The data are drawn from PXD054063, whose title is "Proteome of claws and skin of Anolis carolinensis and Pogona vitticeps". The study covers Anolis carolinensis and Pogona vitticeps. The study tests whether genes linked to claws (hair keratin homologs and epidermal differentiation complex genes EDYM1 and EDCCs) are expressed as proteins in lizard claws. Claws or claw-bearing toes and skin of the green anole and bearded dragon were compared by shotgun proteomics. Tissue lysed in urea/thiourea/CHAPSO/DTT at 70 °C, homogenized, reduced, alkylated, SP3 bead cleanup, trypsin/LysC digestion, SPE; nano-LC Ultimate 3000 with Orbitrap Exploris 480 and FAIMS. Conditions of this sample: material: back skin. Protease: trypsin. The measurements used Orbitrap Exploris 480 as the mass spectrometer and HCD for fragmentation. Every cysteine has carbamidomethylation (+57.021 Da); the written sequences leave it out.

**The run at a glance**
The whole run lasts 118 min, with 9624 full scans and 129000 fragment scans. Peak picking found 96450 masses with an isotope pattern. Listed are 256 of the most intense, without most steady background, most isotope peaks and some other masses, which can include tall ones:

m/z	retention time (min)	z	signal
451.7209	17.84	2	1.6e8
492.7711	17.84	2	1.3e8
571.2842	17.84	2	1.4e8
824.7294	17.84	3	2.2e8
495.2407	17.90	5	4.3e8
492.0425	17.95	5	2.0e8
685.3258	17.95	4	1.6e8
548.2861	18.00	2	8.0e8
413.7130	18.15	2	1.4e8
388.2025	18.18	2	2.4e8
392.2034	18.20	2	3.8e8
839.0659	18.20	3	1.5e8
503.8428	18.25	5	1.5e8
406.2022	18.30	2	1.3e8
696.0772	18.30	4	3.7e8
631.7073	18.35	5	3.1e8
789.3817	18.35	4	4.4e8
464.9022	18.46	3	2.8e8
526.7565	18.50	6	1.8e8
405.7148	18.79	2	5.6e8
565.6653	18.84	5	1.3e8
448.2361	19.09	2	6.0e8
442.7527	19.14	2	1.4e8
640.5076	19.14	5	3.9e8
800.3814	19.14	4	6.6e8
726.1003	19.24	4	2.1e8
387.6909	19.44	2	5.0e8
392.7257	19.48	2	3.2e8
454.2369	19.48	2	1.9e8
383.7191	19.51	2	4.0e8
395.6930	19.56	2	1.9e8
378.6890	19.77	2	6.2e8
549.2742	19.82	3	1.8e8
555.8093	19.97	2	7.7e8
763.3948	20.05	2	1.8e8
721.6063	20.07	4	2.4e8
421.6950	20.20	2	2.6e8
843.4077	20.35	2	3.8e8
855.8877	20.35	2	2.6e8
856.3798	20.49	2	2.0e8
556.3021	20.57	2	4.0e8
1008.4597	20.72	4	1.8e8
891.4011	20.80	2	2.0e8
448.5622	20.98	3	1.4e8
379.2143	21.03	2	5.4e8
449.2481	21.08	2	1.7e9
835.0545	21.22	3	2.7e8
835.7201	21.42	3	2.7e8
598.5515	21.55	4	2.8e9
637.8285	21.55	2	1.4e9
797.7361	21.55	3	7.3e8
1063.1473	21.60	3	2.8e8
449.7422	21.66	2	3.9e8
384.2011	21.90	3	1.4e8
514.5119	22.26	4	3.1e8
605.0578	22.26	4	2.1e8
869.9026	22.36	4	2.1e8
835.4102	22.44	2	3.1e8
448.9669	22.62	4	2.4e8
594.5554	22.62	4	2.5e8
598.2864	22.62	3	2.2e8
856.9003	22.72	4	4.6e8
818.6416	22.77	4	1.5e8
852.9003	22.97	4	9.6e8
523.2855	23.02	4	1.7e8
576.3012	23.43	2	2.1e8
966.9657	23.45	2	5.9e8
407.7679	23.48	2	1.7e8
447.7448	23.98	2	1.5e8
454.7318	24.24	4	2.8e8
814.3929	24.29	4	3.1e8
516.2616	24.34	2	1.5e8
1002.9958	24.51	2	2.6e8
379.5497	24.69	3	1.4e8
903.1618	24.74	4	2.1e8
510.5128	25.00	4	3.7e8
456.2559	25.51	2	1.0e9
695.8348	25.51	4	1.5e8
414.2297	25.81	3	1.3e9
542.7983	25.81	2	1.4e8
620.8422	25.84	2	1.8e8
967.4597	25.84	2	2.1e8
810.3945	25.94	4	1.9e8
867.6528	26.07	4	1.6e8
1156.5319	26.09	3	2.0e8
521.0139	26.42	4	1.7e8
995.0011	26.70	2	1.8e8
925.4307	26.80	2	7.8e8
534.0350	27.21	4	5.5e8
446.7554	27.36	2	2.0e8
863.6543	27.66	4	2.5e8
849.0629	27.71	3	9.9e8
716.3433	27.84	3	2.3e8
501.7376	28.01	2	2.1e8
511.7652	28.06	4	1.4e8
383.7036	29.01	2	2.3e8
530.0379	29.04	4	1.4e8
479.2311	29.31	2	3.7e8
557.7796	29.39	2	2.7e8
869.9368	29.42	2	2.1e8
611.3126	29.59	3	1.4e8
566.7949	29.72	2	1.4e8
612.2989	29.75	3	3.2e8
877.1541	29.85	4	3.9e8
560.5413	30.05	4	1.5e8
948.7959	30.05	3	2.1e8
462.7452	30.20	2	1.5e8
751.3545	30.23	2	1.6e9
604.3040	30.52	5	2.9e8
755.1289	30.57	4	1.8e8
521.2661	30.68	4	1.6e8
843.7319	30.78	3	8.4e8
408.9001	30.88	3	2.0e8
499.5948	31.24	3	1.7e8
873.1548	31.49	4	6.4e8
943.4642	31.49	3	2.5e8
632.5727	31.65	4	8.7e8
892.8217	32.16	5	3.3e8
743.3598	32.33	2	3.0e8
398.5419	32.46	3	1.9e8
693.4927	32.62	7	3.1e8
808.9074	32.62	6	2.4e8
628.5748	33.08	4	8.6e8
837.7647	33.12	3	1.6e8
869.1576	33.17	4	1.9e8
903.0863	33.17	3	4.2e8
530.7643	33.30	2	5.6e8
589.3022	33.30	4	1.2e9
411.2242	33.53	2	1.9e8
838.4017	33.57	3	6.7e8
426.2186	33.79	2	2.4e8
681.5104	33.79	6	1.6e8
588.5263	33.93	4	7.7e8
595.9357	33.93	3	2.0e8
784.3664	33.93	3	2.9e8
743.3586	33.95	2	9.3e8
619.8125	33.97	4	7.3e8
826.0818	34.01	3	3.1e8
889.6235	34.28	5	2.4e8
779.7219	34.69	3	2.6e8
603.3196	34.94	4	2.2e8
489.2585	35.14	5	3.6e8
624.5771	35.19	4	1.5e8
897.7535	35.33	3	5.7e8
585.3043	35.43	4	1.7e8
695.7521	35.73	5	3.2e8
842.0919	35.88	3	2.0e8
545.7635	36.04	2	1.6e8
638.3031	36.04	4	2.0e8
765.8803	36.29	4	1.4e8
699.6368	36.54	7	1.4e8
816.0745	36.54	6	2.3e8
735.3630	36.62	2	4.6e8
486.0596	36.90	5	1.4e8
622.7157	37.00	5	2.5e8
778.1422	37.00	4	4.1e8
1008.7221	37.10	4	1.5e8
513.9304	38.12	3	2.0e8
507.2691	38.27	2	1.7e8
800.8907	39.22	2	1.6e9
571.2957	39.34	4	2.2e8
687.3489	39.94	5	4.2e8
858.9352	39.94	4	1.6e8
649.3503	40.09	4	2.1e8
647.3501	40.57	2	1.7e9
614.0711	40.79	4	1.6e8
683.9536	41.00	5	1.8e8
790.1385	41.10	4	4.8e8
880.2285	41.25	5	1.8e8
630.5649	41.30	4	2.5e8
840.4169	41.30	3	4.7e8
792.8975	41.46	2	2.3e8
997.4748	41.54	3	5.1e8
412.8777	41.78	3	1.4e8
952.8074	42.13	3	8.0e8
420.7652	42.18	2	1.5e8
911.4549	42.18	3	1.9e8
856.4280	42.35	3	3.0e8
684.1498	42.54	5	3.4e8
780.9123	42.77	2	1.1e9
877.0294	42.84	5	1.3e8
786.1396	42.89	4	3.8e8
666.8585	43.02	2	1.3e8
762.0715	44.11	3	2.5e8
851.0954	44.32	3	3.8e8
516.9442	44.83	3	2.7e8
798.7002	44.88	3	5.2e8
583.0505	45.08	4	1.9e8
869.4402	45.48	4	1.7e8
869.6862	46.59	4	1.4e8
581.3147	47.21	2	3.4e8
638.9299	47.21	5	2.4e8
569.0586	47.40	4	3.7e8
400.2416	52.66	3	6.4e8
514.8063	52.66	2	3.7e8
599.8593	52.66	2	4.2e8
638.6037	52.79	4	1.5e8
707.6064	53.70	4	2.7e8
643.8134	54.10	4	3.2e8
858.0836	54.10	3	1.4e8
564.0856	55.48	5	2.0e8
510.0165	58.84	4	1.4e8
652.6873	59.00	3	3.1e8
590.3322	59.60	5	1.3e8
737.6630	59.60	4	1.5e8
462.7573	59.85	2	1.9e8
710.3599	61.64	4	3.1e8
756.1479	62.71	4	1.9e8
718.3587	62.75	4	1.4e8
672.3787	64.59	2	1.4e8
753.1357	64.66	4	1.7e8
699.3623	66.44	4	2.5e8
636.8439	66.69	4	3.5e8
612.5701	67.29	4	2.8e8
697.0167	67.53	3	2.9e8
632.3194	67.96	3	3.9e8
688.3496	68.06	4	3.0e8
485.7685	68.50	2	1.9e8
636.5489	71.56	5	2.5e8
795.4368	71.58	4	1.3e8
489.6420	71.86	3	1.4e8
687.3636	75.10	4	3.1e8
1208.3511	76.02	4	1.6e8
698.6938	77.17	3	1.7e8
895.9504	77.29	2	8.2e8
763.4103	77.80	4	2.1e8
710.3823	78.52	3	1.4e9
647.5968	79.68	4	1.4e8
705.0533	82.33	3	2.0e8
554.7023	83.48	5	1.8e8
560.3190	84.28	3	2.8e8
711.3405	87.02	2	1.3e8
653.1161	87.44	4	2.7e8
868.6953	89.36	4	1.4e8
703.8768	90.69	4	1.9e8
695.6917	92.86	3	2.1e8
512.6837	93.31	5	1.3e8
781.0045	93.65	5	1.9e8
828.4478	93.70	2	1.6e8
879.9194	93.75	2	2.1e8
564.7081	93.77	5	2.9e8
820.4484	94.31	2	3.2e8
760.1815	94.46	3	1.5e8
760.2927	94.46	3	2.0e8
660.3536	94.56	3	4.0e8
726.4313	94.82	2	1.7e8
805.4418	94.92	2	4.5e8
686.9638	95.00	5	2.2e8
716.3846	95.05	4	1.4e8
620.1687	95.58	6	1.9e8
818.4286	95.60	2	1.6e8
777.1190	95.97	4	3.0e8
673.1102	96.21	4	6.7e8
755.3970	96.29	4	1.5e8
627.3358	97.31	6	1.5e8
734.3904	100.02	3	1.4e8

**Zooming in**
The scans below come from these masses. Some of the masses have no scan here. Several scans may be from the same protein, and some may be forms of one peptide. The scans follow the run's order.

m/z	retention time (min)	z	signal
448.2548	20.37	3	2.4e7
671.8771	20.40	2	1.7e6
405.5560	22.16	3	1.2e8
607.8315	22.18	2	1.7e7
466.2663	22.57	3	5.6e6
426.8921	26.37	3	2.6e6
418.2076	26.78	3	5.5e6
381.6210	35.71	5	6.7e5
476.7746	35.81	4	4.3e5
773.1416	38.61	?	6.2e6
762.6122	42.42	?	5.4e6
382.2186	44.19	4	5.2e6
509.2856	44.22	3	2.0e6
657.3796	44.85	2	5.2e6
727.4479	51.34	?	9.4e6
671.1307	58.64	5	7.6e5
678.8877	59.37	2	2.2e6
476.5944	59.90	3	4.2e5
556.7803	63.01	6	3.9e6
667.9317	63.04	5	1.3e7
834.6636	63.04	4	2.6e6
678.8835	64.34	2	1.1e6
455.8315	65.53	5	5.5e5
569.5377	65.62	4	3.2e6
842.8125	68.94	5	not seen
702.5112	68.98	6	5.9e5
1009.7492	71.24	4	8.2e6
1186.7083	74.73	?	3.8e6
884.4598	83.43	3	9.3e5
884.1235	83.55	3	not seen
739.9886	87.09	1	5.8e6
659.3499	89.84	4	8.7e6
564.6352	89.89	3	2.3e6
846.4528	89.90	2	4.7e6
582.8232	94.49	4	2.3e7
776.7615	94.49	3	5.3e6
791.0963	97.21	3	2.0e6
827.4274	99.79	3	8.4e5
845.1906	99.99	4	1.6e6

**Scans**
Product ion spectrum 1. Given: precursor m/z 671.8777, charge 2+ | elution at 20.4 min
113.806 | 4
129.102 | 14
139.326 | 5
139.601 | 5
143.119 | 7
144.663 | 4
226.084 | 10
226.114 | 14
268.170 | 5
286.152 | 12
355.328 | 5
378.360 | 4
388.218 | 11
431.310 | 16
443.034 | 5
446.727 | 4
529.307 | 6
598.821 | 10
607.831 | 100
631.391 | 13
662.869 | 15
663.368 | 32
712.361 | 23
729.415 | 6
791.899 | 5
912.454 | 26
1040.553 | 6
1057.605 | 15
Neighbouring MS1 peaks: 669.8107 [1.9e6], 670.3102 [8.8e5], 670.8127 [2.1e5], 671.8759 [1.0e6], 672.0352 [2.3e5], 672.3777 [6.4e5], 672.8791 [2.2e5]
Interpreted peaks:
431.310: y3
631.391: y5
1057.605: y9
529.307: y9 2+
286.152: b2
712.361: b6
912.454: b8
1040.553: b9
598.821: b10 2+
129.102: y1-H2O
662.869: precursor-H2O 2+
663.368: precursor-NH3 2+
Sequence: [Acetyl]-SRPLTDAEKRK [confident]

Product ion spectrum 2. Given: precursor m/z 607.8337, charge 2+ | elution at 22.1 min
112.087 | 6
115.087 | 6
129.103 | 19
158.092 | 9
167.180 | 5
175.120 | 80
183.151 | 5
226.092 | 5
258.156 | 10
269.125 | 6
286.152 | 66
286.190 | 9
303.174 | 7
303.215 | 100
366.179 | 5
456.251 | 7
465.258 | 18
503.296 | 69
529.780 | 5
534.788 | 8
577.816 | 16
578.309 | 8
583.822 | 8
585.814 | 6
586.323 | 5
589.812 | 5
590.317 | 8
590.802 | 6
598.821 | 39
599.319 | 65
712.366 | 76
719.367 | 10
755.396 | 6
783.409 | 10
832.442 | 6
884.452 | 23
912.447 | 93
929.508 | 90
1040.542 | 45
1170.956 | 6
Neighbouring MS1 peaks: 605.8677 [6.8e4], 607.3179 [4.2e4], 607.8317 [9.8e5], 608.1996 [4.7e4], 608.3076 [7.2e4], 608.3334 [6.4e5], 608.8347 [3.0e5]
Compared with scan 1, the neutral mass is about 128.09 Da lighter. The peaks in common include scan 1's b2, b6, b8 and b9. Shifted by that mass, divided by the ion's charge: that scan's y3 to 303.215 (y2 here), y5 to 503.296 (y4 here), y9 to 929.508 (y8 here), y9 2+ to 465.258 (y8 2+ here).
Interpreted peaks:
175.120: y1
303.215: y2
503.296: y4
719.367: y6
929.508: y8
465.258: y8 2+
286.152: b2
712.366: b6
783.409: b7
912.447: b8
1040.542: b9
158.092: y1-NH3
286.190: y2-NH3
456.251: y8-H2O 2+
269.125: b2-NH3
366.179: b3-NH3
258.156: a2
884.452: a8
598.821: precursor-H2O 2+
599.319: precursor-NH3 2+
112.087: R-NH3 immonium
Sequence: [Acetyl]-SRPLTDAEKR [confident]

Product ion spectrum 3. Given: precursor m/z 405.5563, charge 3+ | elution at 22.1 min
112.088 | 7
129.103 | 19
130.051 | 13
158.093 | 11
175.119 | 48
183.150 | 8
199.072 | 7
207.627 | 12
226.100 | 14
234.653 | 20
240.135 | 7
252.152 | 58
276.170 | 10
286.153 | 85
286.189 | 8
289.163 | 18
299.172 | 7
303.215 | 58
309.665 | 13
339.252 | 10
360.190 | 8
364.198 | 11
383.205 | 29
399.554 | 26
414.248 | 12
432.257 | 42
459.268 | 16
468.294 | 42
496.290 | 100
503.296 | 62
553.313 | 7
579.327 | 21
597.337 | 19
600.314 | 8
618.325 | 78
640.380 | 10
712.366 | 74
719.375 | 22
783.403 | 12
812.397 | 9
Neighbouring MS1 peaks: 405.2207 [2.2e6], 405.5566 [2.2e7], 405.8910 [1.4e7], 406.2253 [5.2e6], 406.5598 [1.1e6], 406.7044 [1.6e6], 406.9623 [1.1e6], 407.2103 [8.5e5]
Same neutral mass as scan 2, in a different charge state and at about the same time. The peaks in common include scan 2's b2, b6, b7, y1, y2, y4 and y6.
Interpreted peaks:
175.119: y1
303.215: y2
432.257: y3
503.296: y4
252.152: y4 2+
618.325: y5
309.665: y5 2+
719.375: y6
360.190: y6 2+
130.051: b1
286.153: b2
383.205: b3
496.290: b4
597.337: b5
299.172: b5 2+
712.366: b6
783.403: b7
158.093: y1-NH3
286.189: y2-NH3
414.248: y3-H2O
207.627: y3-H2O 2+
600.314: y5-H2O
240.135: b4-NH3 2+
579.327: b5-H2O
468.294: a4
399.554: precursor-H2O 3+
112.088: R-NH3 immonium
Sequence: [Acetyl]-SRPLTDAEKR [confident]

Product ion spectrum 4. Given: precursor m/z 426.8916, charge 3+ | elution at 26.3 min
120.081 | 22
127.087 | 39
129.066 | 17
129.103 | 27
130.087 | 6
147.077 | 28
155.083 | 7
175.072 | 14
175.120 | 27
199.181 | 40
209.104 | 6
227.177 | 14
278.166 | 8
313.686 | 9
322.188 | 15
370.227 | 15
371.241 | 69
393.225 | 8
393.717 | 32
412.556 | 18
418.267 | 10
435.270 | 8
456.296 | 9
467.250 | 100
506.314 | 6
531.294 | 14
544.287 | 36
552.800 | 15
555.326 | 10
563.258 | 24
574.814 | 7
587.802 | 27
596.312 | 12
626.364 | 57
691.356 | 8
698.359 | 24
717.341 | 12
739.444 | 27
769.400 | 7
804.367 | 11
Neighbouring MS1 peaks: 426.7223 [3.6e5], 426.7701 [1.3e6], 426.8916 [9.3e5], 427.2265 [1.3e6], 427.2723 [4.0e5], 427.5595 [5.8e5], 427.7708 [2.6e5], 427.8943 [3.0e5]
Interpreted peaks:
175.120: y1
371.241: y3
393.717: y7 2+
467.250: y8 2+
552.800: y9 2+
596.312: y10 2+
175.072: b2
769.400: y7-NH3
544.287: y9-NH3 2+
587.802: y10-NH3 2+
147.077: a2
120.081: F immonium
Sequence: SSK[Carbamyl]FGSRDPVR [probable]

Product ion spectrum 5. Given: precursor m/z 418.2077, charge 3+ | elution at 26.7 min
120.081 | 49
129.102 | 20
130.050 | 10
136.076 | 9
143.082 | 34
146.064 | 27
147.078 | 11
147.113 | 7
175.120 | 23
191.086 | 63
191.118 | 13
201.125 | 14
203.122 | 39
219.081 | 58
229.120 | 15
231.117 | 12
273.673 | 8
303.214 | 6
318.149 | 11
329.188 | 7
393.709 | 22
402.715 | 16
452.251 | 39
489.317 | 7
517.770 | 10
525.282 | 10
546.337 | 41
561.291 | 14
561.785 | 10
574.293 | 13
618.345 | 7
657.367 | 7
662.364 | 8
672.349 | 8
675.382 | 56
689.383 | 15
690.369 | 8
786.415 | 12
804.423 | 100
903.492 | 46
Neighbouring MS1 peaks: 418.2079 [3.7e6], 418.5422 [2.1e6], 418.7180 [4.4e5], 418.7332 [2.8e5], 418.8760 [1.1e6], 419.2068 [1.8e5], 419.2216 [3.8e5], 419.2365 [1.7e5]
Interpreted peaks:
175.120: y1
303.214: y2
489.317: y4
546.337: y5
273.673: y5 2+
675.382: y6
804.423: y7
402.715: y7 2+
903.492: y8
452.251: y8 2+
517.770: y9 2+
561.291: y10 2+
219.081: b2
657.367: y6-H2O
329.188: y6-H2O 2+
786.415: y7-H2O
393.709: y7-H2O 2+
191.086: a2
201.125: VE-CO internal
203.122: MV-CO internal
229.120: VE internal
231.117: MV internal
318.149: SMV internal
Sequence: MSMVEEGSVKR [confident]

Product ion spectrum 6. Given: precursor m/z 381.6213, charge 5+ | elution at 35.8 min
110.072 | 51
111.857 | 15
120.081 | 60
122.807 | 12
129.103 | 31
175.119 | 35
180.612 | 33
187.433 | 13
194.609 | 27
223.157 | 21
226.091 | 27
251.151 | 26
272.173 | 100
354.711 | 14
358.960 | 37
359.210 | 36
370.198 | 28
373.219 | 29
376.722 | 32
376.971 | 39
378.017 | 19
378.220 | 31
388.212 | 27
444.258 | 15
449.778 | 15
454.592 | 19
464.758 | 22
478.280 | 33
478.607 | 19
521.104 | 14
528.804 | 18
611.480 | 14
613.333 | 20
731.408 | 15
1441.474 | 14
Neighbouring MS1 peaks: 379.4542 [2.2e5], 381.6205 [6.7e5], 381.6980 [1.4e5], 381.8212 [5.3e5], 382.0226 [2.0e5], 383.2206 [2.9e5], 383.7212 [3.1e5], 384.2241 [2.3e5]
Interpreted peaks:
175.119: y1
272.173: y2
373.219: y3
444.258: y4
464.758: y8 2+
528.804: y9 2+
251.151: b2
388.212: b3
194.609: b3 2+
454.592: b11 3+
370.198: b3-H2O
731.408: b6-H2O
223.157: a2
378.017: precursor-H2O 5+
110.072: H immonium
120.081: F immonium
378.220: precursor-H2O 5+ iso1
Sequence: HLHFTLVKDRNVATPR [confident]

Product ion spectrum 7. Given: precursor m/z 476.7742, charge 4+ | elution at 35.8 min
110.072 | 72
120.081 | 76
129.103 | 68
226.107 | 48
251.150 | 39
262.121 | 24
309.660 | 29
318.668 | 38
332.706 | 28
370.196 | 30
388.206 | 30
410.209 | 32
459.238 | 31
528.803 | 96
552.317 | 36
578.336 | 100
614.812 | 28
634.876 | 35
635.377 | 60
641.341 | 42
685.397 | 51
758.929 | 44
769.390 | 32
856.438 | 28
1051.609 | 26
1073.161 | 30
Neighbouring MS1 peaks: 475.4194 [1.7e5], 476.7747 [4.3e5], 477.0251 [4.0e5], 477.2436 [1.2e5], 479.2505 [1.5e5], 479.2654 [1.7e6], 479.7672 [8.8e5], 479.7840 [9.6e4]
The same neutral mass as scan 6, in a different charge state and at about the same time. The peaks in common include that scan's b2, b3 and y9 2+.
Interpreted peaks:
528.803: y9 2+
578.336: y10 2+
634.876: y11 2+
685.397: y12 2+
758.929: y13 2+
251.150: b2
388.206: b3
318.668: b5 2+
370.196: b3-H2O
309.660: b5-H2O 2+
110.072: H immonium
120.081: F immonium
Sequence: HLHFTLVKDRNVATPR [probable]

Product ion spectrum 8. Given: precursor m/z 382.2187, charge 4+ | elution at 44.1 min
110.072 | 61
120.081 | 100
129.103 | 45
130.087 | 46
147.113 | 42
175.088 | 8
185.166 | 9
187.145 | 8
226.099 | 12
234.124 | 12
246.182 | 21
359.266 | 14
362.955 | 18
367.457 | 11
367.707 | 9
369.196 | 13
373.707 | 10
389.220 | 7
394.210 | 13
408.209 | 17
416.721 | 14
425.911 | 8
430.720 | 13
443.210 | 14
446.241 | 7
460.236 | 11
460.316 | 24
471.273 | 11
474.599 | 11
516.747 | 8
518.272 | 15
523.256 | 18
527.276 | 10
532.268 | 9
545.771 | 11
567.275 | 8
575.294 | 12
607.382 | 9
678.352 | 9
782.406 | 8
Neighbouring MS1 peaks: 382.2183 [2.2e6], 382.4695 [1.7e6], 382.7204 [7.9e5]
Interpreted peaks:
147.113: y1
246.182: y2
359.266: y3
460.316: y4
607.382: y5
471.273: y11 3+
532.268: b4
782.406: b6
460.236: b7 2+
129.103: y1-H2O
130.087: y1-NH3
575.294: b9-H2O 2+
234.124: a2
408.209: NRH internal
110.072: H immonium
120.081: F immonium
Sequence: NFNRHLHFTLVK [confident]

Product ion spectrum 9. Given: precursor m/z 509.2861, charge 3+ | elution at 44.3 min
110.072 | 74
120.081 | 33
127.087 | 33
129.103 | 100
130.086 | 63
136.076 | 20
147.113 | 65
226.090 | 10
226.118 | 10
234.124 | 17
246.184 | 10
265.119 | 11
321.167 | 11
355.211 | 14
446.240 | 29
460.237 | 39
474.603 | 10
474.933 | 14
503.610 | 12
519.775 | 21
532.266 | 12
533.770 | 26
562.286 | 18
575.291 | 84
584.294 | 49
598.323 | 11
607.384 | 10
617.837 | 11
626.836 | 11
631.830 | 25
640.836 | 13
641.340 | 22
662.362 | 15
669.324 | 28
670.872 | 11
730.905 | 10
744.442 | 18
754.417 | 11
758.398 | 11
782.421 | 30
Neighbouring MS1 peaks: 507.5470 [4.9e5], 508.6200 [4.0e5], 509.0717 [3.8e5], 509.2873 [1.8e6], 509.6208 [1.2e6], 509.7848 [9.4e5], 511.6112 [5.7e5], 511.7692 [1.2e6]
Same neutral mass as scan 8, in a different charge state and at about the same time. Shared peaks include that scan's b4, b7 2+, y1, y2 and y5.
Interpreted peaks:
147.113: y1
246.184: y2
607.384: y5
744.442: y6
532.266: b4
669.324: b5
460.237: b7 2+
533.770: b8 2+
584.294: b9 2+
640.836: b10 2+
129.103: y1-H2O
130.086: y1-NH3
575.291: b9-H2O 2+
631.830: b10-H2O 2+
234.124: a2
503.610: precursor-NH3 3+
110.072: H immonium
120.081: F immonium
Sequence: NFNRHLHFTLVK [confident]

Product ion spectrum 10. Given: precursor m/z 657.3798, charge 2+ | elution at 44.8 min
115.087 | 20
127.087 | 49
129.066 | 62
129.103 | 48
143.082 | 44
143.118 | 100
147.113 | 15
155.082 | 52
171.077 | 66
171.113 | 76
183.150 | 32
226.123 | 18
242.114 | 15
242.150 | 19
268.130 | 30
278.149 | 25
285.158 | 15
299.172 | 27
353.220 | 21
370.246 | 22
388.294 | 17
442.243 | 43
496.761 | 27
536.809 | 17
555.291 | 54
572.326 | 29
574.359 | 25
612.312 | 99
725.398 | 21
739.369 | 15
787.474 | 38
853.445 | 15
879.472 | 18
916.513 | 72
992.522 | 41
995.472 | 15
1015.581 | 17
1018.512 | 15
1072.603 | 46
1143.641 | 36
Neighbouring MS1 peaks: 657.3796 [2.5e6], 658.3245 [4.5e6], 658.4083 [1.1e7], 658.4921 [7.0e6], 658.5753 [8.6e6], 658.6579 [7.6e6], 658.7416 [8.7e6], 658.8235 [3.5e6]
Interpreted peaks:
147.113: y1
388.294: y3
574.359: y5
787.474: y7
916.513: y8
1015.581: y9
1072.603: y10
536.809: y10 2+
1143.641: y11
572.326: y11 2+
171.113: b2
242.150: b3
299.172: b4
129.103: y1-H2O
143.118: a2
285.158: NVA internal
Sequence: GLAGVENVADLKK [confident]

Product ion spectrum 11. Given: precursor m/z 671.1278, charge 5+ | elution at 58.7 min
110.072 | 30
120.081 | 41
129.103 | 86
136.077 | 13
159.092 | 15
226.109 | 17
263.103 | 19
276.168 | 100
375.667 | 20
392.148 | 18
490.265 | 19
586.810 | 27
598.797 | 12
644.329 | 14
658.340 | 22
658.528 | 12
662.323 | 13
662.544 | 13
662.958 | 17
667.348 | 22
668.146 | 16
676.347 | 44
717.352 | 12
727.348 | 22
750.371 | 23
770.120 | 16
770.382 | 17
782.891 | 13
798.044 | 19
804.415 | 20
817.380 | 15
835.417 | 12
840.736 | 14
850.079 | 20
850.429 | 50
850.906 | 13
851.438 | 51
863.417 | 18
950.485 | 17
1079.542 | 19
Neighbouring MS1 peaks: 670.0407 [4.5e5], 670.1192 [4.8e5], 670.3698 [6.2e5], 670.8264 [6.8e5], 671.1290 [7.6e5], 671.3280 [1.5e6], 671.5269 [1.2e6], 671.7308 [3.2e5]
Interpreted peaks:
276.168: y2
490.265: y4
676.347: y5
586.810: y10 2+
644.329: y11 2+
375.667: b6 2+
863.417: b7
598.797: b10 2+
850.906: b14 2+
727.348: b18 3+
798.044: b20 3+
850.079: b22 3+
658.340: y5-H2O
835.417: a7
110.072: H immonium
120.081: F immonium
136.077: Y immonium
159.092: W immonium
Sequence: GRPEYM[Oxidation]IPVHFYGHVQHDPDGVKWVDTR [probable]

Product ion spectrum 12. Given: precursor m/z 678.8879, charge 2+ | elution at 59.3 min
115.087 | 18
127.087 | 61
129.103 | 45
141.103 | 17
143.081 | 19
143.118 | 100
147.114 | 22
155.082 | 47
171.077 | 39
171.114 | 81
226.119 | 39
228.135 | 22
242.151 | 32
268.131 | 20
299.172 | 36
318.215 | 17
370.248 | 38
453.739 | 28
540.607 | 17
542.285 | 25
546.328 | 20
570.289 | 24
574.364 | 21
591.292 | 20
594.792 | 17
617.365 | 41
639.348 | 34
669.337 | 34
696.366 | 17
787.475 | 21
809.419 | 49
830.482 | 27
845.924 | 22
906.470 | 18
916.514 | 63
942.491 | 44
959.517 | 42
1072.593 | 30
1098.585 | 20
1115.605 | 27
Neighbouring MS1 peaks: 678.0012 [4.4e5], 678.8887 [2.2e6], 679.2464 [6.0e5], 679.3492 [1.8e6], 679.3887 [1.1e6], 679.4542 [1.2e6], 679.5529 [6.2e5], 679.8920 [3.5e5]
Compared with scan 10, the neutral mass is about 43.02 Da heavier. Recurring here: that scan's b2, b3, b4 and y1. Shifted by that mass: that scan's y5 to 617.365, y7 to 830.482, y8 to 959.517, y10 to 1115.605.
Interpreted peaks:
147.114: y1
318.215: y2
546.328: y4
617.365: y5
830.482: y7
959.517: y8
1115.605: y10
171.114: b2
242.151: b3
299.172: b4
129.103: y1-H2O
942.491: y8-NH3
1098.585: y10-NH3
143.118: a2
228.135: AGV internal
Sequence: GLAGVENVADLK[Carbamyl]K [probable]

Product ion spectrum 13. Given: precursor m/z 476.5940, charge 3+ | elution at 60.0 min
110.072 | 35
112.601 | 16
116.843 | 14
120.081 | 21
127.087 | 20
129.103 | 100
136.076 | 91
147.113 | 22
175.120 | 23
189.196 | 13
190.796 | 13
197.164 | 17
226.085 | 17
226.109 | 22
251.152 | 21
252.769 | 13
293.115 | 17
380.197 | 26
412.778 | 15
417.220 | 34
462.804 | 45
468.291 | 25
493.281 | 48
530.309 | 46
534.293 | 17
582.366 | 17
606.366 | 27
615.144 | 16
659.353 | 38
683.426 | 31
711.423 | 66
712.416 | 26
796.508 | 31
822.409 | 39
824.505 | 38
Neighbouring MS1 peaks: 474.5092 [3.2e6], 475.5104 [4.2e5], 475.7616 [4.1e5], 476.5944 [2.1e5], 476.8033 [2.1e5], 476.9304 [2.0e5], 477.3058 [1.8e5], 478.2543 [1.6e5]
Interpreted peaks:
175.120: y1
417.220: y3
530.309: y4
659.353: y5
822.409: y6
251.152: b2
380.197: b3
493.281: b4
606.366: b5
293.115: YE internal
110.072: H immonium
136.076: Y immonium
Sequence: HLEIIYEINQR [confident]

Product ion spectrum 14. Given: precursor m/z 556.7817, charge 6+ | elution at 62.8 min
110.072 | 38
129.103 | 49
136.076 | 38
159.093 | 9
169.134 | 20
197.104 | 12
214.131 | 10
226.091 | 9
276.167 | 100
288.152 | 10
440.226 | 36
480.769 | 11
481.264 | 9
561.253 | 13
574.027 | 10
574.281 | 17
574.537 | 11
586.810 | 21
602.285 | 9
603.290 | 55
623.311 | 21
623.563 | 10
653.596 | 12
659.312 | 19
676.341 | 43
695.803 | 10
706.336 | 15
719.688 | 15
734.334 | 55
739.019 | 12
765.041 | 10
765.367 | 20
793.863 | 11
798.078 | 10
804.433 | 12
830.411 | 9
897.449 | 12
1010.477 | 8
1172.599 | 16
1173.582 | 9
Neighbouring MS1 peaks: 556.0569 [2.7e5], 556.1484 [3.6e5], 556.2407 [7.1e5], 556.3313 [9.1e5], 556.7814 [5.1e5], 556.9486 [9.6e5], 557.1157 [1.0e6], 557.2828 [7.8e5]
Against scan 11, the neutral mass is about 15.96 Da lighter. Shared peaks include scan 11's y2, y5 and y10 2+.
Interpreted peaks:
276.167: y2
676.341: y5
804.433: y6
480.769: y8 2+
1172.599: y10
586.810: y10 2+
765.041: y19 3+
830.411: y21 3+
214.131: b2
440.226: b4
603.290: b5
734.334: b6
659.312: y5-NH3
197.104: b2-NH3
765.367: b13-H2O 2+
706.336: a6
110.072: H immonium
136.076: Y immonium
159.093: W immonium
Sequence: GRPEYMIPVHFYGHVQHDPDGVKWVDTR [probable]

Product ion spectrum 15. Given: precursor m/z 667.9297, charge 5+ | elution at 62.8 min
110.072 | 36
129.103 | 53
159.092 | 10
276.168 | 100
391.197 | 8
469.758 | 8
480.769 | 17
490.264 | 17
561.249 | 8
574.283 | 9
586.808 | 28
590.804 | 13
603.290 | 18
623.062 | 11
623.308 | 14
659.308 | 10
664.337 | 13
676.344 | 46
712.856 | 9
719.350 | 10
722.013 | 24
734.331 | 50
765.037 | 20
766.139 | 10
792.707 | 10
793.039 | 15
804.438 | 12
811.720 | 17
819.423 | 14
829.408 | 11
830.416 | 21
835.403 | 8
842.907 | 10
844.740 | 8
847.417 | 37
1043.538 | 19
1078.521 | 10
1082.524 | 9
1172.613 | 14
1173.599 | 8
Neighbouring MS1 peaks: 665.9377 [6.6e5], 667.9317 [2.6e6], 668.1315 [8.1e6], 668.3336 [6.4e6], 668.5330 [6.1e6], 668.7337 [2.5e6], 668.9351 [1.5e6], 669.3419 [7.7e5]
Same neutral mass as scan 14, in a different charge state and at about the same time. The peaks in common include scan 14's y2, y5, y6, y8 2+, y10, y10 2+, y19 3+ and y21 3+.
Interpreted peaks:
276.168: y2
391.197: y3
490.264: y4
676.344: y5
804.438: y6
480.769: y8 2+
1172.613: y10
586.808: y10 2+
712.856: y12 2+
1078.521: y18 2+
719.350: y18 3+
765.037: y19 3+
830.416: y21 3+
603.290: b5
734.331: b6
847.417: b7
1043.538: b9
590.804: b10 2+
664.337: b11 2+
842.907: b14 2+
1082.524: b18 2+
722.013: b18 3+
792.707: b20 3+
811.720: b21 3+
844.740: b22 3+
829.408: b7-H2O
819.423: a7
110.072: H immonium
159.092: W immonium
793.039: b20 3+ iso1
Sequence: GRPEYMIPVHFYGHVQHDPDGVKWVDTR [confident]

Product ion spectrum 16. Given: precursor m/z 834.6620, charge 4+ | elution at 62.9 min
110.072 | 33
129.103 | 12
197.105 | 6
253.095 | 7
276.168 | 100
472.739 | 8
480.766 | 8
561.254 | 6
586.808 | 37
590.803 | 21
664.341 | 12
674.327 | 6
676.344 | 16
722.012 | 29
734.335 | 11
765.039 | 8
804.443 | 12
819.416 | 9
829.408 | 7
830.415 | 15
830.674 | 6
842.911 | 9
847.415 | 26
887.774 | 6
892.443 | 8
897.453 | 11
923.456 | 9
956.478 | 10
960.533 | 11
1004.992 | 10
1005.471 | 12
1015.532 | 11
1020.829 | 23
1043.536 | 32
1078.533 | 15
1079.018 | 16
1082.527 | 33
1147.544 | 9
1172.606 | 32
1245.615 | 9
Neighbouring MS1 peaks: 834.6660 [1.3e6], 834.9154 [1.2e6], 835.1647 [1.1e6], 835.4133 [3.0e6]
Same neutral mass as scan 15, at another charge and at about the same time. The peaks in common include scan 15's y5, y6, y8 2+, y10, y10 2+, y18 2+, y19 3+ and y21 3+.
Interpreted peaks:
276.168: y2
676.344: y5
804.443: y6
960.533: y8
480.766: y8 2+
1172.606: y10
586.808: y10 2+
923.456: y16 2+
1004.992: y17 2+
1078.533: y18 2+
765.039: y19 3+
830.415: y21 3+
734.335: b6
847.415: b7
472.739: b8 2+
1043.536: b9
590.803: b10 2+
664.341: b11 2+
842.911: b14 2+
892.443: b15 2+
956.478: b16 2+
1082.527: b18 2+
722.012: b18 3+
1020.829: b26 3+
197.105: b2-NH3
829.408: b7-H2O
253.095: HD internal
110.072: H immonium
Sequence: GRPEYMIPVHFYGHVQHDPDGVKWVDTR [confident]

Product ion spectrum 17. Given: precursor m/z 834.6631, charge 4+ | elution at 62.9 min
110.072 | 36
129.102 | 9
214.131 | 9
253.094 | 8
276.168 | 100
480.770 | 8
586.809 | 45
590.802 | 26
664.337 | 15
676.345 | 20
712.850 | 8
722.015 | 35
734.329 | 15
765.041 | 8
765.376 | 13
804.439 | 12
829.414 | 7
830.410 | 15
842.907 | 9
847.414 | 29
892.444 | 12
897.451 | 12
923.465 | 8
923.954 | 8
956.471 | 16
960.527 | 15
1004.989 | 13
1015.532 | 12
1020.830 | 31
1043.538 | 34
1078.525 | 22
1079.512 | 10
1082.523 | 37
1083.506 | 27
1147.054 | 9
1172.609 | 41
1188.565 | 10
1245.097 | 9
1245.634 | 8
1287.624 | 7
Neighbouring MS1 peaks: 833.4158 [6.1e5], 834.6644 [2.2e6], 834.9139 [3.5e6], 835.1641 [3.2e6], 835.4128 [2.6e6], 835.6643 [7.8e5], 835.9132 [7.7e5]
The same precursor as scan 16 and at about the same time. The peaks in common include scan 16's y8 2+, y10, y10 2+, y16 2+, y17 2+, y18 2+, y19 3+ and y21 3+.
Interpreted peaks:
276.168: y2
676.345: y5
804.439: y6
960.527: y8
480.770: y8 2+
1172.609: y10
586.809: y10 2+
1287.624: y11
712.850: y12 2+
923.465: y16 2+
1004.989: y17 2+
1078.525: y18 2+
1147.054: y19 2+
765.041: y19 3+
1245.097: y21 2+
830.410: y21 3+
214.131: b2
734.329: b6
847.414: b7
1043.538: b9
590.802: b10 2+
664.337: b11 2+
842.907: b14 2+
892.444: b15 2+
956.471: b16 2+
1082.523: b18 2+
722.015: b18 3+
1188.565: b20 2+
1020.830: b26 3+
829.414: b7-H2O
765.376: b13-H2O 2+
253.094: HD internal
110.072: H immonium
Sequence: GRPEYMIPVHFYGHVQHDPDGVKWVDTR [confident]

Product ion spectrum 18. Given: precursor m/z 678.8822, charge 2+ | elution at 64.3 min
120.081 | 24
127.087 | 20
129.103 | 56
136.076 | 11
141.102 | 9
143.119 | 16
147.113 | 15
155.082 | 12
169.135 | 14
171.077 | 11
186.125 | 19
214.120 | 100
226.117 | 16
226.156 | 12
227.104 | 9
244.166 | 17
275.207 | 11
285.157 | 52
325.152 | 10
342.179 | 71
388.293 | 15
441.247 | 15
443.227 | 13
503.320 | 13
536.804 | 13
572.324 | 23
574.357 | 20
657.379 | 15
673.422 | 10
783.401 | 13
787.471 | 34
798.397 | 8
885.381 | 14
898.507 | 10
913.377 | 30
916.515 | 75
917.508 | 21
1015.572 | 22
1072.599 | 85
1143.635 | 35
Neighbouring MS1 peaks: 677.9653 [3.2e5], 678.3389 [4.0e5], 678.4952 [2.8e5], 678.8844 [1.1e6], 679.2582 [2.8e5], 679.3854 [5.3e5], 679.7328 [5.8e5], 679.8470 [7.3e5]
Against scan 10, this peptide measures about 43.00 Da heavier. Recurring here: that scan's y5, y7, y8, y9, y10, y10 2+, y11 and y11 2+. Shifted by that mass: scan 10's b2 to 214.120, b3 to 285.157, b4 to 342.179.
Interpreted peaks:
147.113: y1
275.207: y2
388.293: y3
503.320: y4
574.357: y5
673.422: y6
787.471: y7
916.515: y8
1015.572: y9
1072.599: y10
536.804: y10 2+
1143.635: y11
572.324: y11 2+
214.120: b2
285.157: b3
342.179: b4
441.247: b5
783.401: b8
129.103: y1-H2O
898.507: y8-H2O
186.125: a2
Sequence: [Carbamyl]-GLAGVENVADLKK [probable]

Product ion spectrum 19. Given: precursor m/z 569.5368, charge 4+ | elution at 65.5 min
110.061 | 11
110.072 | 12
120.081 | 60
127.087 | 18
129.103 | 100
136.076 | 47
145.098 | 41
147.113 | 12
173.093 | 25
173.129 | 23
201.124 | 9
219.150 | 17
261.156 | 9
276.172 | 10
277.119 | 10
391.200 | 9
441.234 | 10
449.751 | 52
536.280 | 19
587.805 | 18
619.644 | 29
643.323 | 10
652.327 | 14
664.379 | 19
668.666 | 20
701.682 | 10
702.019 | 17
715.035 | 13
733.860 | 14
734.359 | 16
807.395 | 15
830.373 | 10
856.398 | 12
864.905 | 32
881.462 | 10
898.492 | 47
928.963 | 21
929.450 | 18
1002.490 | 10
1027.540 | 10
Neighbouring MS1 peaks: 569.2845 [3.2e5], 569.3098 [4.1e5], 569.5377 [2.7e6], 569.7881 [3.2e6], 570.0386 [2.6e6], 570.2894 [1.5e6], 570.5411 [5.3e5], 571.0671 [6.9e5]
Interpreted peaks:
147.113: y1
261.156: y2
536.280: y4
664.379: y5
898.492: y7
449.751: y7 2+
1027.540: y8
587.805: y9 2+
652.327: y10 2+
733.860: y11 2+
807.395: y12 2+
864.905: y13 2+
928.963: y14 2+
619.644: y14 3+
1002.490: y15 2+
668.666: y15 3+
701.682: y16 3+
173.093: b2
129.103: y1-H2O
881.462: y7-NH3
441.234: y7-NH3 2+
643.323: y10-H2O 2+
856.398: y13-NH3 2+
145.098: a2
173.129: TV-CO internal
201.124: TV internal
276.172: FK internal
277.119: EF internal
391.200: FKD internal
110.072: H immonium
120.081: F immonium
136.076: Y immonium
702.019: y16 3+ iso1
734.359: y11 2+ iso1
Sequence: ATVFKDFYEFEPHKFQNK [confident]

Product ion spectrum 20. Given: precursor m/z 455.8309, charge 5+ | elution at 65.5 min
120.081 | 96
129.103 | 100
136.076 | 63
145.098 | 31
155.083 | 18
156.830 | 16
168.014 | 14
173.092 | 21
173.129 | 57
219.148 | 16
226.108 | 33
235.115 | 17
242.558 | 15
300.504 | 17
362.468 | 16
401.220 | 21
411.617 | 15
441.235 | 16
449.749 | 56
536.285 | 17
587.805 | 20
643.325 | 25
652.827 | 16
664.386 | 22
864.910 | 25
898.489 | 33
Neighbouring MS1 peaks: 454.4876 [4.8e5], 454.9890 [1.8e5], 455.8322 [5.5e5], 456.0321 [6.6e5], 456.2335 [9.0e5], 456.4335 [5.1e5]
Same neutral mass as scan 19, in a different charge state and at about the same time. Recurring here: that scan's b2, y4, y5, y7, y7 2+, y9 2+ and y13 2+.
Interpreted peaks:
536.285: y4
664.386: y5
401.220: y6 2+
898.489: y7
449.749: y7 2+
587.805: y9 2+
864.910: y13 2+
173.092: b2
129.103: y1-H2O
441.235: y7-NH3 2+
643.325: y10-H2O 2+
155.083: b2-H2O
145.098: a2
120.081: F immonium
136.076: Y immonium
Sequence: ATVFKDFYEFEPHKFQNK [probable]

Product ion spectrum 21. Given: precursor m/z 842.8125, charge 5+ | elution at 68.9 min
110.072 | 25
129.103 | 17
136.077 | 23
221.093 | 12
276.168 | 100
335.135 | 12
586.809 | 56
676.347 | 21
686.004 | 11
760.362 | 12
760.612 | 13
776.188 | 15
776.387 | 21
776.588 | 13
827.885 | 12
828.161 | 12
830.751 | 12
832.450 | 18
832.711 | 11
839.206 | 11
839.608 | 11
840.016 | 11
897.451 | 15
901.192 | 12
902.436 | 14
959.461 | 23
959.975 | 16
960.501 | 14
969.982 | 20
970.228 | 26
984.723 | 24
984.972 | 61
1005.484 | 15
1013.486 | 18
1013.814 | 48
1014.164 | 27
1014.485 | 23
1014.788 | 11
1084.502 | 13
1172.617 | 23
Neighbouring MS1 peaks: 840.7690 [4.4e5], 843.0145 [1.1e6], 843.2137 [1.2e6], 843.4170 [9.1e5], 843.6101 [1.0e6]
Against scan 14, the neutral mass is about 874.38 Da heavier. The peaks in common include scan 14's y2, y5, y10 and y10 2+.
Interpreted peaks:
276.168: y2
676.347: y5
1172.617: y10
586.809: y10 2+
221.093: b2
335.135: b3
959.461: b16 2+
1013.486: b25 3+
839.206: precursor-H2O 5+
110.072: H immonium
136.077: Y immonium
1013.814: b25 3+ iso1
Sequence: YGNPWEKGRPEYMIPVHFYGHVQHDPDGVKWVDTR [possible]

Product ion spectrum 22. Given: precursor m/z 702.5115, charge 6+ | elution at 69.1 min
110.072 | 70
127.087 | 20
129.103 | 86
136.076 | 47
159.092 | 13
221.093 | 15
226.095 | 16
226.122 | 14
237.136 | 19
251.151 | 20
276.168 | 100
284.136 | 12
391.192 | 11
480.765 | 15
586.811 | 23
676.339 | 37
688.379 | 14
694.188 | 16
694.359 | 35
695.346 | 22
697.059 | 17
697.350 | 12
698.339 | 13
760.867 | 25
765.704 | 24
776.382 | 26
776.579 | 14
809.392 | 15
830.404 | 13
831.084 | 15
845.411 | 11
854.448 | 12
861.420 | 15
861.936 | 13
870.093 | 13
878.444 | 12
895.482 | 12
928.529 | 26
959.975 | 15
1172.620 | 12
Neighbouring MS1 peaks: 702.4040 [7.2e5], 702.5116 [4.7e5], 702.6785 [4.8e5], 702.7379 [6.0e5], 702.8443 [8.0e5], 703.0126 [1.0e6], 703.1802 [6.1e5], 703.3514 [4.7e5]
Relative to scan 14, the neutral mass is about 874.38 Da heavier. The peaks in common include that scan's y2, y5, y8 2+, y10, y10 2+ and y21 3+.
Interpreted peaks:
276.168: y2
391.192: y3
676.339: y5
480.765: y8 2+
1172.620: y10
586.811: y10 2+
830.404: y21 3+
221.093: b2
861.420: b14 2+
237.136: VH internal
110.072: H immonium
136.076: Y immonium
159.092: W immonium
Sequence: YGNPWEKGRPEYMIPVHFYGHVQHDPDGVKWVDTR [possible]

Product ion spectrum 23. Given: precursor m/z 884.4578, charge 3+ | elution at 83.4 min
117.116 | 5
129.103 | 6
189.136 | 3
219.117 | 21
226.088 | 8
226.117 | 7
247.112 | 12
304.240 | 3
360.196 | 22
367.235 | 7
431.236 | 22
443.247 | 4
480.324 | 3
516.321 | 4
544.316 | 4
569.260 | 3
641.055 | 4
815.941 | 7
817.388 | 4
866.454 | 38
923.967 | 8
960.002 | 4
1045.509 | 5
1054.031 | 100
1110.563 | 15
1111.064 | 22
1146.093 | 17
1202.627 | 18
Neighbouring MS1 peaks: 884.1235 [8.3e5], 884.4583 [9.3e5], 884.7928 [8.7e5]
Interpreted peaks:
815.941: y14 2+
866.454: y15 2+
923.967: y16 2+
1054.031: y18 2+
1110.563: y19 2+
1146.093: y20 2+
1202.627: y21 2+
247.112: b2
360.196: b3
431.236: b4
544.316: b5
1045.509: y18-NH3 2+
367.235: b4-CH4SO
219.117: a2
516.321: a5
1111.064: y19 2+ iso1
Sequence: M[Oxidation]VLALPYDTPVPGYRNNIVNTMR via the M+1 peak [probable]

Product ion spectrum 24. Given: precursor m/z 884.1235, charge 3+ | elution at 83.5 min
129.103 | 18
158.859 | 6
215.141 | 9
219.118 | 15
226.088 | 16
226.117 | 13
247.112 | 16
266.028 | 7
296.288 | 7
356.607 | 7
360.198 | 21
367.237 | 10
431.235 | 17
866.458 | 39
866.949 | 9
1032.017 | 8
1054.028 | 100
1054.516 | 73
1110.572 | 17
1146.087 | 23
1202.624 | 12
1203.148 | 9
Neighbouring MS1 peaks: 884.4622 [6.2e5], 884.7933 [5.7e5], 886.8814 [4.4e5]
Interpreted peaks:
866.458: y15 2+
1054.028: y18 2+
1110.572: y19 2+
1146.087: y20 2+
1202.624: y21 2+
247.112: b2
360.198: b3
431.235: b4
367.237: b4-CH4SO
219.118: a2
Sequence: M[Oxidation]VLALPYDTPVPGYRNNIVNTMR [possible]

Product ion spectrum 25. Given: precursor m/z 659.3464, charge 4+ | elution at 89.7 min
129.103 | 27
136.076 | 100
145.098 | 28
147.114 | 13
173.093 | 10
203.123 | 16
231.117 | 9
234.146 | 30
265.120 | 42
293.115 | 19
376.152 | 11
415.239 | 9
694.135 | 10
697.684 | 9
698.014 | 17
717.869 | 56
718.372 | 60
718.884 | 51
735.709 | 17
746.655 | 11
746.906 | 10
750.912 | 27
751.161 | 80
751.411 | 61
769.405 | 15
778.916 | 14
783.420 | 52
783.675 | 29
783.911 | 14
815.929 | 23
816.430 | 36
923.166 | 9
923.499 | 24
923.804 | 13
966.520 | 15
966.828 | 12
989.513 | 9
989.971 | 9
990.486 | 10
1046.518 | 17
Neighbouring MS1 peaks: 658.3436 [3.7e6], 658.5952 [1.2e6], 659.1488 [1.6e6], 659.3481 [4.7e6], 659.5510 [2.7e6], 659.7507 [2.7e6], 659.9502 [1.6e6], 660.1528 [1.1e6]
Interpreted peaks:
717.869: y12 2+
815.929: y14 2+
231.117: b2
415.239: b4
203.123: a2
376.152: PYD internal
136.076: Y immonium
718.372: y12 2+ iso1
816.430: y14 2+ iso1
Sequence: MVLALPYDTPVPGYRNNIVNTMR [possible]

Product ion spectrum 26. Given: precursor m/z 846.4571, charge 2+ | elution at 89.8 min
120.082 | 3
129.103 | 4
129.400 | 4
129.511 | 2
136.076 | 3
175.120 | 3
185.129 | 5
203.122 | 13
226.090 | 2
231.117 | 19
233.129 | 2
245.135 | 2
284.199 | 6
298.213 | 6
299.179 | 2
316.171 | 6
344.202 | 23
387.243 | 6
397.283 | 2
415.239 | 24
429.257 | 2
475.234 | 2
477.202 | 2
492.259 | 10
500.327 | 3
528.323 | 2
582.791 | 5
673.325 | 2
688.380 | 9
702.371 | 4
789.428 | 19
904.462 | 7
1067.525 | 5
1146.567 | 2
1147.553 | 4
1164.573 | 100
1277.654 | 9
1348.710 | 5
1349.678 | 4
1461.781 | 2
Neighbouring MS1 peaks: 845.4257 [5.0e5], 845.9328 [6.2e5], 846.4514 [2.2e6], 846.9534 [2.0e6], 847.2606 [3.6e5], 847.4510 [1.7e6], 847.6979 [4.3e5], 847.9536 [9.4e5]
Interpreted peaks:
175.120: y1
492.259: y4
688.380: y6
789.428: y7
904.462: y8
1067.525: y9
1164.573: y10
582.791: y10 2+
1277.654: y11
1461.781: y13
231.117: b2
344.202: b3
415.239: b4
528.323: b5
475.234: y4-NH3
1146.567: y10-H2O
1147.553: y10-NH3
203.122: a2
387.243: a4
500.327: a5
185.129: LA internal
284.199: VLA internal
298.213: LAL internal
397.283: VLAL internal
477.202: PYDT internal
673.325: PYDTPV internal
136.076: Y immonium
Sequence: MVLALPYDTPVPGYR [probable]

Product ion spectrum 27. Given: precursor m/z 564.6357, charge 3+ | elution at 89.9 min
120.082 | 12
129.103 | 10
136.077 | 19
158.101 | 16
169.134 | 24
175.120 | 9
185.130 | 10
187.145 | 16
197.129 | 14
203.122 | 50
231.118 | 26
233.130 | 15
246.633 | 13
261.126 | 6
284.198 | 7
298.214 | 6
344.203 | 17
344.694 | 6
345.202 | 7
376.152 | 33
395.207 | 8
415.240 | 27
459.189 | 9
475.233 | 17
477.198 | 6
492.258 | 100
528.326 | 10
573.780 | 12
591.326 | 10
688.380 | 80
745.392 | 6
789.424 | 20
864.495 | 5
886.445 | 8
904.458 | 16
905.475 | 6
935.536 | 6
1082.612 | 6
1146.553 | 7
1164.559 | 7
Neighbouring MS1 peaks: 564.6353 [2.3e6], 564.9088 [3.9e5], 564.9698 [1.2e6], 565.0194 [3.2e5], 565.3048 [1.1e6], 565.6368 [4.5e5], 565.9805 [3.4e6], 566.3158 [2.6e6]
The same neutral mass as scan 26, at another charge and at about the same time. The peaks in common include that scan's b3, b4, b5, y1, y4, y6, y7 and y8.
Interpreted peaks:
175.120: y1
395.207: y3
492.258: y4
246.633: y4 2+
591.326: y5
688.380: y6
344.694: y6 2+
789.424: y7
904.458: y8
231.118: b2
344.203: b3
415.240: b4
528.326: b5
475.233: y4-NH3
886.445: y8-H2O
1146.553: y10-H2O
573.780: y10-H2O 2+
203.122: a2
169.134: PV-CO internal
185.130: LA internal
197.129: PV internal
233.130: PY-CO internal
261.126: PY internal
284.198: VLA internal
298.214: LAL internal
376.152: PYD internal
477.198: PYDT internal
136.077: Y immonium
Sequence: MVLALPYDTPVPGYR [confident]

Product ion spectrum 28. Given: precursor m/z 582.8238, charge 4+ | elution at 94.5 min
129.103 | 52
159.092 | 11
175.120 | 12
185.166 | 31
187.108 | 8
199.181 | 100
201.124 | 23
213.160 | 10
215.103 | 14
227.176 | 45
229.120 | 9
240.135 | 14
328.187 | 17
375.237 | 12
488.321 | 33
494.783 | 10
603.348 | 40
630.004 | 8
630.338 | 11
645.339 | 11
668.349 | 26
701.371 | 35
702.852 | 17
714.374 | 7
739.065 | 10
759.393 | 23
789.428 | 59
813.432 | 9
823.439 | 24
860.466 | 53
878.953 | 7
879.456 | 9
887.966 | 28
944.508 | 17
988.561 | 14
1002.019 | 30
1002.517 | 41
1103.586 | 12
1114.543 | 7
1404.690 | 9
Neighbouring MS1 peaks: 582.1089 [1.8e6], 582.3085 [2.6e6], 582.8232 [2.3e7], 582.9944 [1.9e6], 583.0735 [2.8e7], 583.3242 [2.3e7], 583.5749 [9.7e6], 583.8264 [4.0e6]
Interpreted peaks:
175.120: y1
375.237: y3
488.321: y4
603.348: y5
789.428: y6
860.466: y7
988.561: y8
494.783: y8 2+
1103.586: y9
645.339: y10 2+
1404.690: y11
702.852: y11 2+
759.393: y12 2+
823.439: y13 2+
887.966: y14 2+
944.508: y15 2+
630.004: y15 3+
1002.019: y16 2+
668.349: y16 3+
701.371: y17 3+
739.065: y18 3+
227.176: b2
878.953: y14-H2O 2+
879.456: y14-NH3 2+
199.181: a2
185.166: LV-CO internal
187.108: VD-CO internal
201.124: TV internal
213.160: LV internal
215.103: VD internal
229.120: DI internal
328.187: LVD internal
159.092: W immonium
630.338: y15 3+ iso1
1002.517: y16 2+ iso1
Sequence: ILVDIEKLDWDKAWDITVR [confident]

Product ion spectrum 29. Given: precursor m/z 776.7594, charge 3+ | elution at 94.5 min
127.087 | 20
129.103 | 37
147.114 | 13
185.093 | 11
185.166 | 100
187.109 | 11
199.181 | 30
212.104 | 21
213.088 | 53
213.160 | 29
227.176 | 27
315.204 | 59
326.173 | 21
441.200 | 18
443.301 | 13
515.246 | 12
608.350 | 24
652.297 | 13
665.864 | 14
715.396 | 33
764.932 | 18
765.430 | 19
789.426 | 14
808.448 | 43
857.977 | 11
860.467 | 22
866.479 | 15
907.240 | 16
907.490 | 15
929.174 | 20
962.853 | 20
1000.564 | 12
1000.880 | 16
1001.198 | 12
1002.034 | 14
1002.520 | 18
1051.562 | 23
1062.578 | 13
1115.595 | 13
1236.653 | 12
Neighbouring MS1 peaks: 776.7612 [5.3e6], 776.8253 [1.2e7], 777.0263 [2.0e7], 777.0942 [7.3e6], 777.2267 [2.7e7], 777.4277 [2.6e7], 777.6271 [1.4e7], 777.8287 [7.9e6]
Same neutral mass as scan 28, in a different charge state and at about the same time. Shared peaks include that scan's b2, y6, y7 and y16 2+.
Interpreted peaks:
789.426: y6
860.467: y7
1002.034: y16 2+
1051.562: y17 2+
227.176: b2
199.181: a2
Sequence: ILVDIEKLDWDKAWDITVR [possible]

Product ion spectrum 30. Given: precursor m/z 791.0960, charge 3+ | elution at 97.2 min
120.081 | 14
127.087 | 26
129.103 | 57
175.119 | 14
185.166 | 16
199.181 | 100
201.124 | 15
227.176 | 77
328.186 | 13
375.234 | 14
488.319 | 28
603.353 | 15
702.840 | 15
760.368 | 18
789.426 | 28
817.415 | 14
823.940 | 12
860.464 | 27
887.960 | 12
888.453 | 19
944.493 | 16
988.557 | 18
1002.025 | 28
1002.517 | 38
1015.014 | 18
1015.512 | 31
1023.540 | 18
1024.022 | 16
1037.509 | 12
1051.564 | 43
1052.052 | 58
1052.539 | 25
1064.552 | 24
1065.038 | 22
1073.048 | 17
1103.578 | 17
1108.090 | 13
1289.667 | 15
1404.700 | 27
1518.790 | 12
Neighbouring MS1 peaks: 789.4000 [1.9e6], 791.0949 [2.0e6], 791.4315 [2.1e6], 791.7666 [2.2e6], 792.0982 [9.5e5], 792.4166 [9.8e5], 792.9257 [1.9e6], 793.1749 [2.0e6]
Interpreted peaks: no ion series assigned
Sequence: no reliable match

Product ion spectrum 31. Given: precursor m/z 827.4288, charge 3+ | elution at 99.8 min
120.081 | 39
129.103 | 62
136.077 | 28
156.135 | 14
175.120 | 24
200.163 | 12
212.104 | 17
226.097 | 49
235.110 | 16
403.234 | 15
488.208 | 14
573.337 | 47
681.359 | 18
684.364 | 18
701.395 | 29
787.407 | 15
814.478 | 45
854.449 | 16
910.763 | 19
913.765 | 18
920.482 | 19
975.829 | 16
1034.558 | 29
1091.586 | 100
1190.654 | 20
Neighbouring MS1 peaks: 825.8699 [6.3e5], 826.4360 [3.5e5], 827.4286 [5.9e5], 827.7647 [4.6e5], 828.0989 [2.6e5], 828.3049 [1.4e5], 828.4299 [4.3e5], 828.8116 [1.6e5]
Interpreted peaks:
175.120: y1
403.234: y3
573.337: y5
701.395: y6
814.478: y7
1034.558: y9
1091.586: y10
1190.654: y11
684.364: y6-NH3
212.104: PN internal
120.081: F immonium
136.077: Y immonium
Sequence: APNEFNLKDFNVGGYIQAVLDR [probable]

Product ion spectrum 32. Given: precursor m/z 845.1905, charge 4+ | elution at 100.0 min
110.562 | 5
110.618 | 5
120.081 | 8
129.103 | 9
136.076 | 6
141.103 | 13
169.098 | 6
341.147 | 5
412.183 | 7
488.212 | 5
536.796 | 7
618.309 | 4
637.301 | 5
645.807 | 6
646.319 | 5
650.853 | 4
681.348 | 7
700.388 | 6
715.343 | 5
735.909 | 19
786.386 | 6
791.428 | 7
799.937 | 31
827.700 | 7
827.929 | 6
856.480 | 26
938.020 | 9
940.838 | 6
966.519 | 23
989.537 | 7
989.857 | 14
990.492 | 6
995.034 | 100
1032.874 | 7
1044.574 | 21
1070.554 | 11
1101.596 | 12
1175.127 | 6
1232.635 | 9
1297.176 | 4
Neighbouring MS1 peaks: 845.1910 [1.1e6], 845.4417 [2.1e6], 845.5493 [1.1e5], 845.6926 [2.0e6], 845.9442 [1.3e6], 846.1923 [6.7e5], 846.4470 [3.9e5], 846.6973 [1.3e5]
Interpreted peaks:
536.796: y9 2+
650.853: y11 2+
700.388: y12 2+
735.909: y13 2+
799.937: y14 2+
856.480: y15 2+
938.020: y16 2+
966.519: y17 2+
995.034: y18 2+
1044.574: y19 2+
1101.596: y20 2+
1175.127: y21 2+
1232.635: y22 2+
989.537: y26 3+
1070.554: y28 3+
169.098: b2
412.183: b4
786.386: b7
645.807: b11 2+
791.428: y14-NH3 2+
637.301: b11-NH3 2+
715.343: b13-NH3 2+
141.103: a2
341.147: PNE internal
120.081: F immonium
136.076: Y immonium
Sequence: APNEFNLKDFNVGGYIQAVLDRNLAENISR [confident]

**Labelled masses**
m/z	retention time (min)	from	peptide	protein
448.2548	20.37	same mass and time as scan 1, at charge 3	[Acetyl]-SRPLTDAEKRK	PYGM
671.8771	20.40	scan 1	[Acetyl]-SRPLTDAEKRK	PYGM
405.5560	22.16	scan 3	[Acetyl]-SRPLTDAEKR	PYGM
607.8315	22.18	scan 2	[Acetyl]-SRPLTDAEKR	PYGM
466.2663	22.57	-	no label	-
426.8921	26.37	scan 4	SSK[Carbamyl]FGSRDPVR	PYGM
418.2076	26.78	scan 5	MSMVEEGSVKR	PYGM
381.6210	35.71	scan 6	HLHFTLVKDRNVATPR	PYGM
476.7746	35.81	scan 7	HLHFTLVKDRNVATPR	PYGM
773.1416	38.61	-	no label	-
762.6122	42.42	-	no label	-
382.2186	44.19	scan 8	NFNRHLHFTLVK	PYGM
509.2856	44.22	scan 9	NFNRHLHFTLVK	PYGM
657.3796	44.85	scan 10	GLAGVENVADLKK	PYGM
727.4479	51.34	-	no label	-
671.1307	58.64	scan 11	GRPEYM[Oxidation]IPVHFYGHVQHDPDGVKWVDTR	PYGM
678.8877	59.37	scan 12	GLAGVENVADLK[Carbamyl]K	PYGM
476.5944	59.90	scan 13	HLEIIYEINQR	PYGM
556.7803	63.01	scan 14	GRPEYMIPVHFYGHVQHDPDGVKWVDTR	PYGM
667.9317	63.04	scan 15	GRPEYMIPVHFYGHVQHDPDGVKWVDTR	PYGM
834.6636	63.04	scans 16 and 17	GRPEYMIPVHFYGHVQHDPDGVKWVDTR	PYGM
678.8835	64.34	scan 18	[Carbamyl]-GLAGVENVADLKK	PYGM
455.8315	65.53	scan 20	ATVFKDFYEFEPHKFQNK	PYGM
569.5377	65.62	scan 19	ATVFKDFYEFEPHKFQNK	PYGM
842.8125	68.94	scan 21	YGNPWEKGRPEYMIPVHFYGHVQHDPDGVKWVDTR (uncertain)	PYGM, if the peptide is right
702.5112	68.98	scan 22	YGNPWEKGRPEYMIPVHFYGHVQHDPDGVKWVDTR (uncertain)	PYGM, if the peptide is right
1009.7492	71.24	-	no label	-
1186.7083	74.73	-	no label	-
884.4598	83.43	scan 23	M[Oxidation]VLALPYDTPVPGYRNNIVNTMR via the M+1 peak	PYGM
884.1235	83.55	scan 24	M[Oxidation]VLALPYDTPVPGYRNNIVNTMR (uncertain)	PYGM, if the peptide is right
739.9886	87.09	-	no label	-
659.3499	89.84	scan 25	MVLALPYDTPVPGYRNNIVNTMR (uncertain)	PYGM, if the peptide is right
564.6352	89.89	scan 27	MVLALPYDTPVPGYR	PYGM
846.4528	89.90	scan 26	MVLALPYDTPVPGYR	PYGM
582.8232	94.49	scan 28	ILVDIEKLDWDKAWDITVR	PYGM
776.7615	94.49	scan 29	ILVDIEKLDWDKAWDITVR (uncertain)	PYGM, if the peptide is right
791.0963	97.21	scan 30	no label	-
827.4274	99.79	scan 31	APNEFNLKDFNVGGYIQAVLDR	PYGM
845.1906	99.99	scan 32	APNEFNLKDFNVGGYIQAVLDRNLAENISR	PYGM

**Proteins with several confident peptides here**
- Scans 1, 2, 3, 4, 5, 6, 7, 8, 9, 10, 11, 12, 13, 14, 15, 16, 17, 18, 19, 20, 23, 26, 27, 28, 31 and 32: 15 peptides of Alpha-1,4 glucan phosphorylase (PYGM, A0A6J0UG01). These scans cover residues 2-12, 18-50, 193-243, 249-278, 314-324, 353-371, 400-410, 429-439 and 466-483 of its 843 residues. Scans 21, 22, 24, 25 and 29 may belong here too.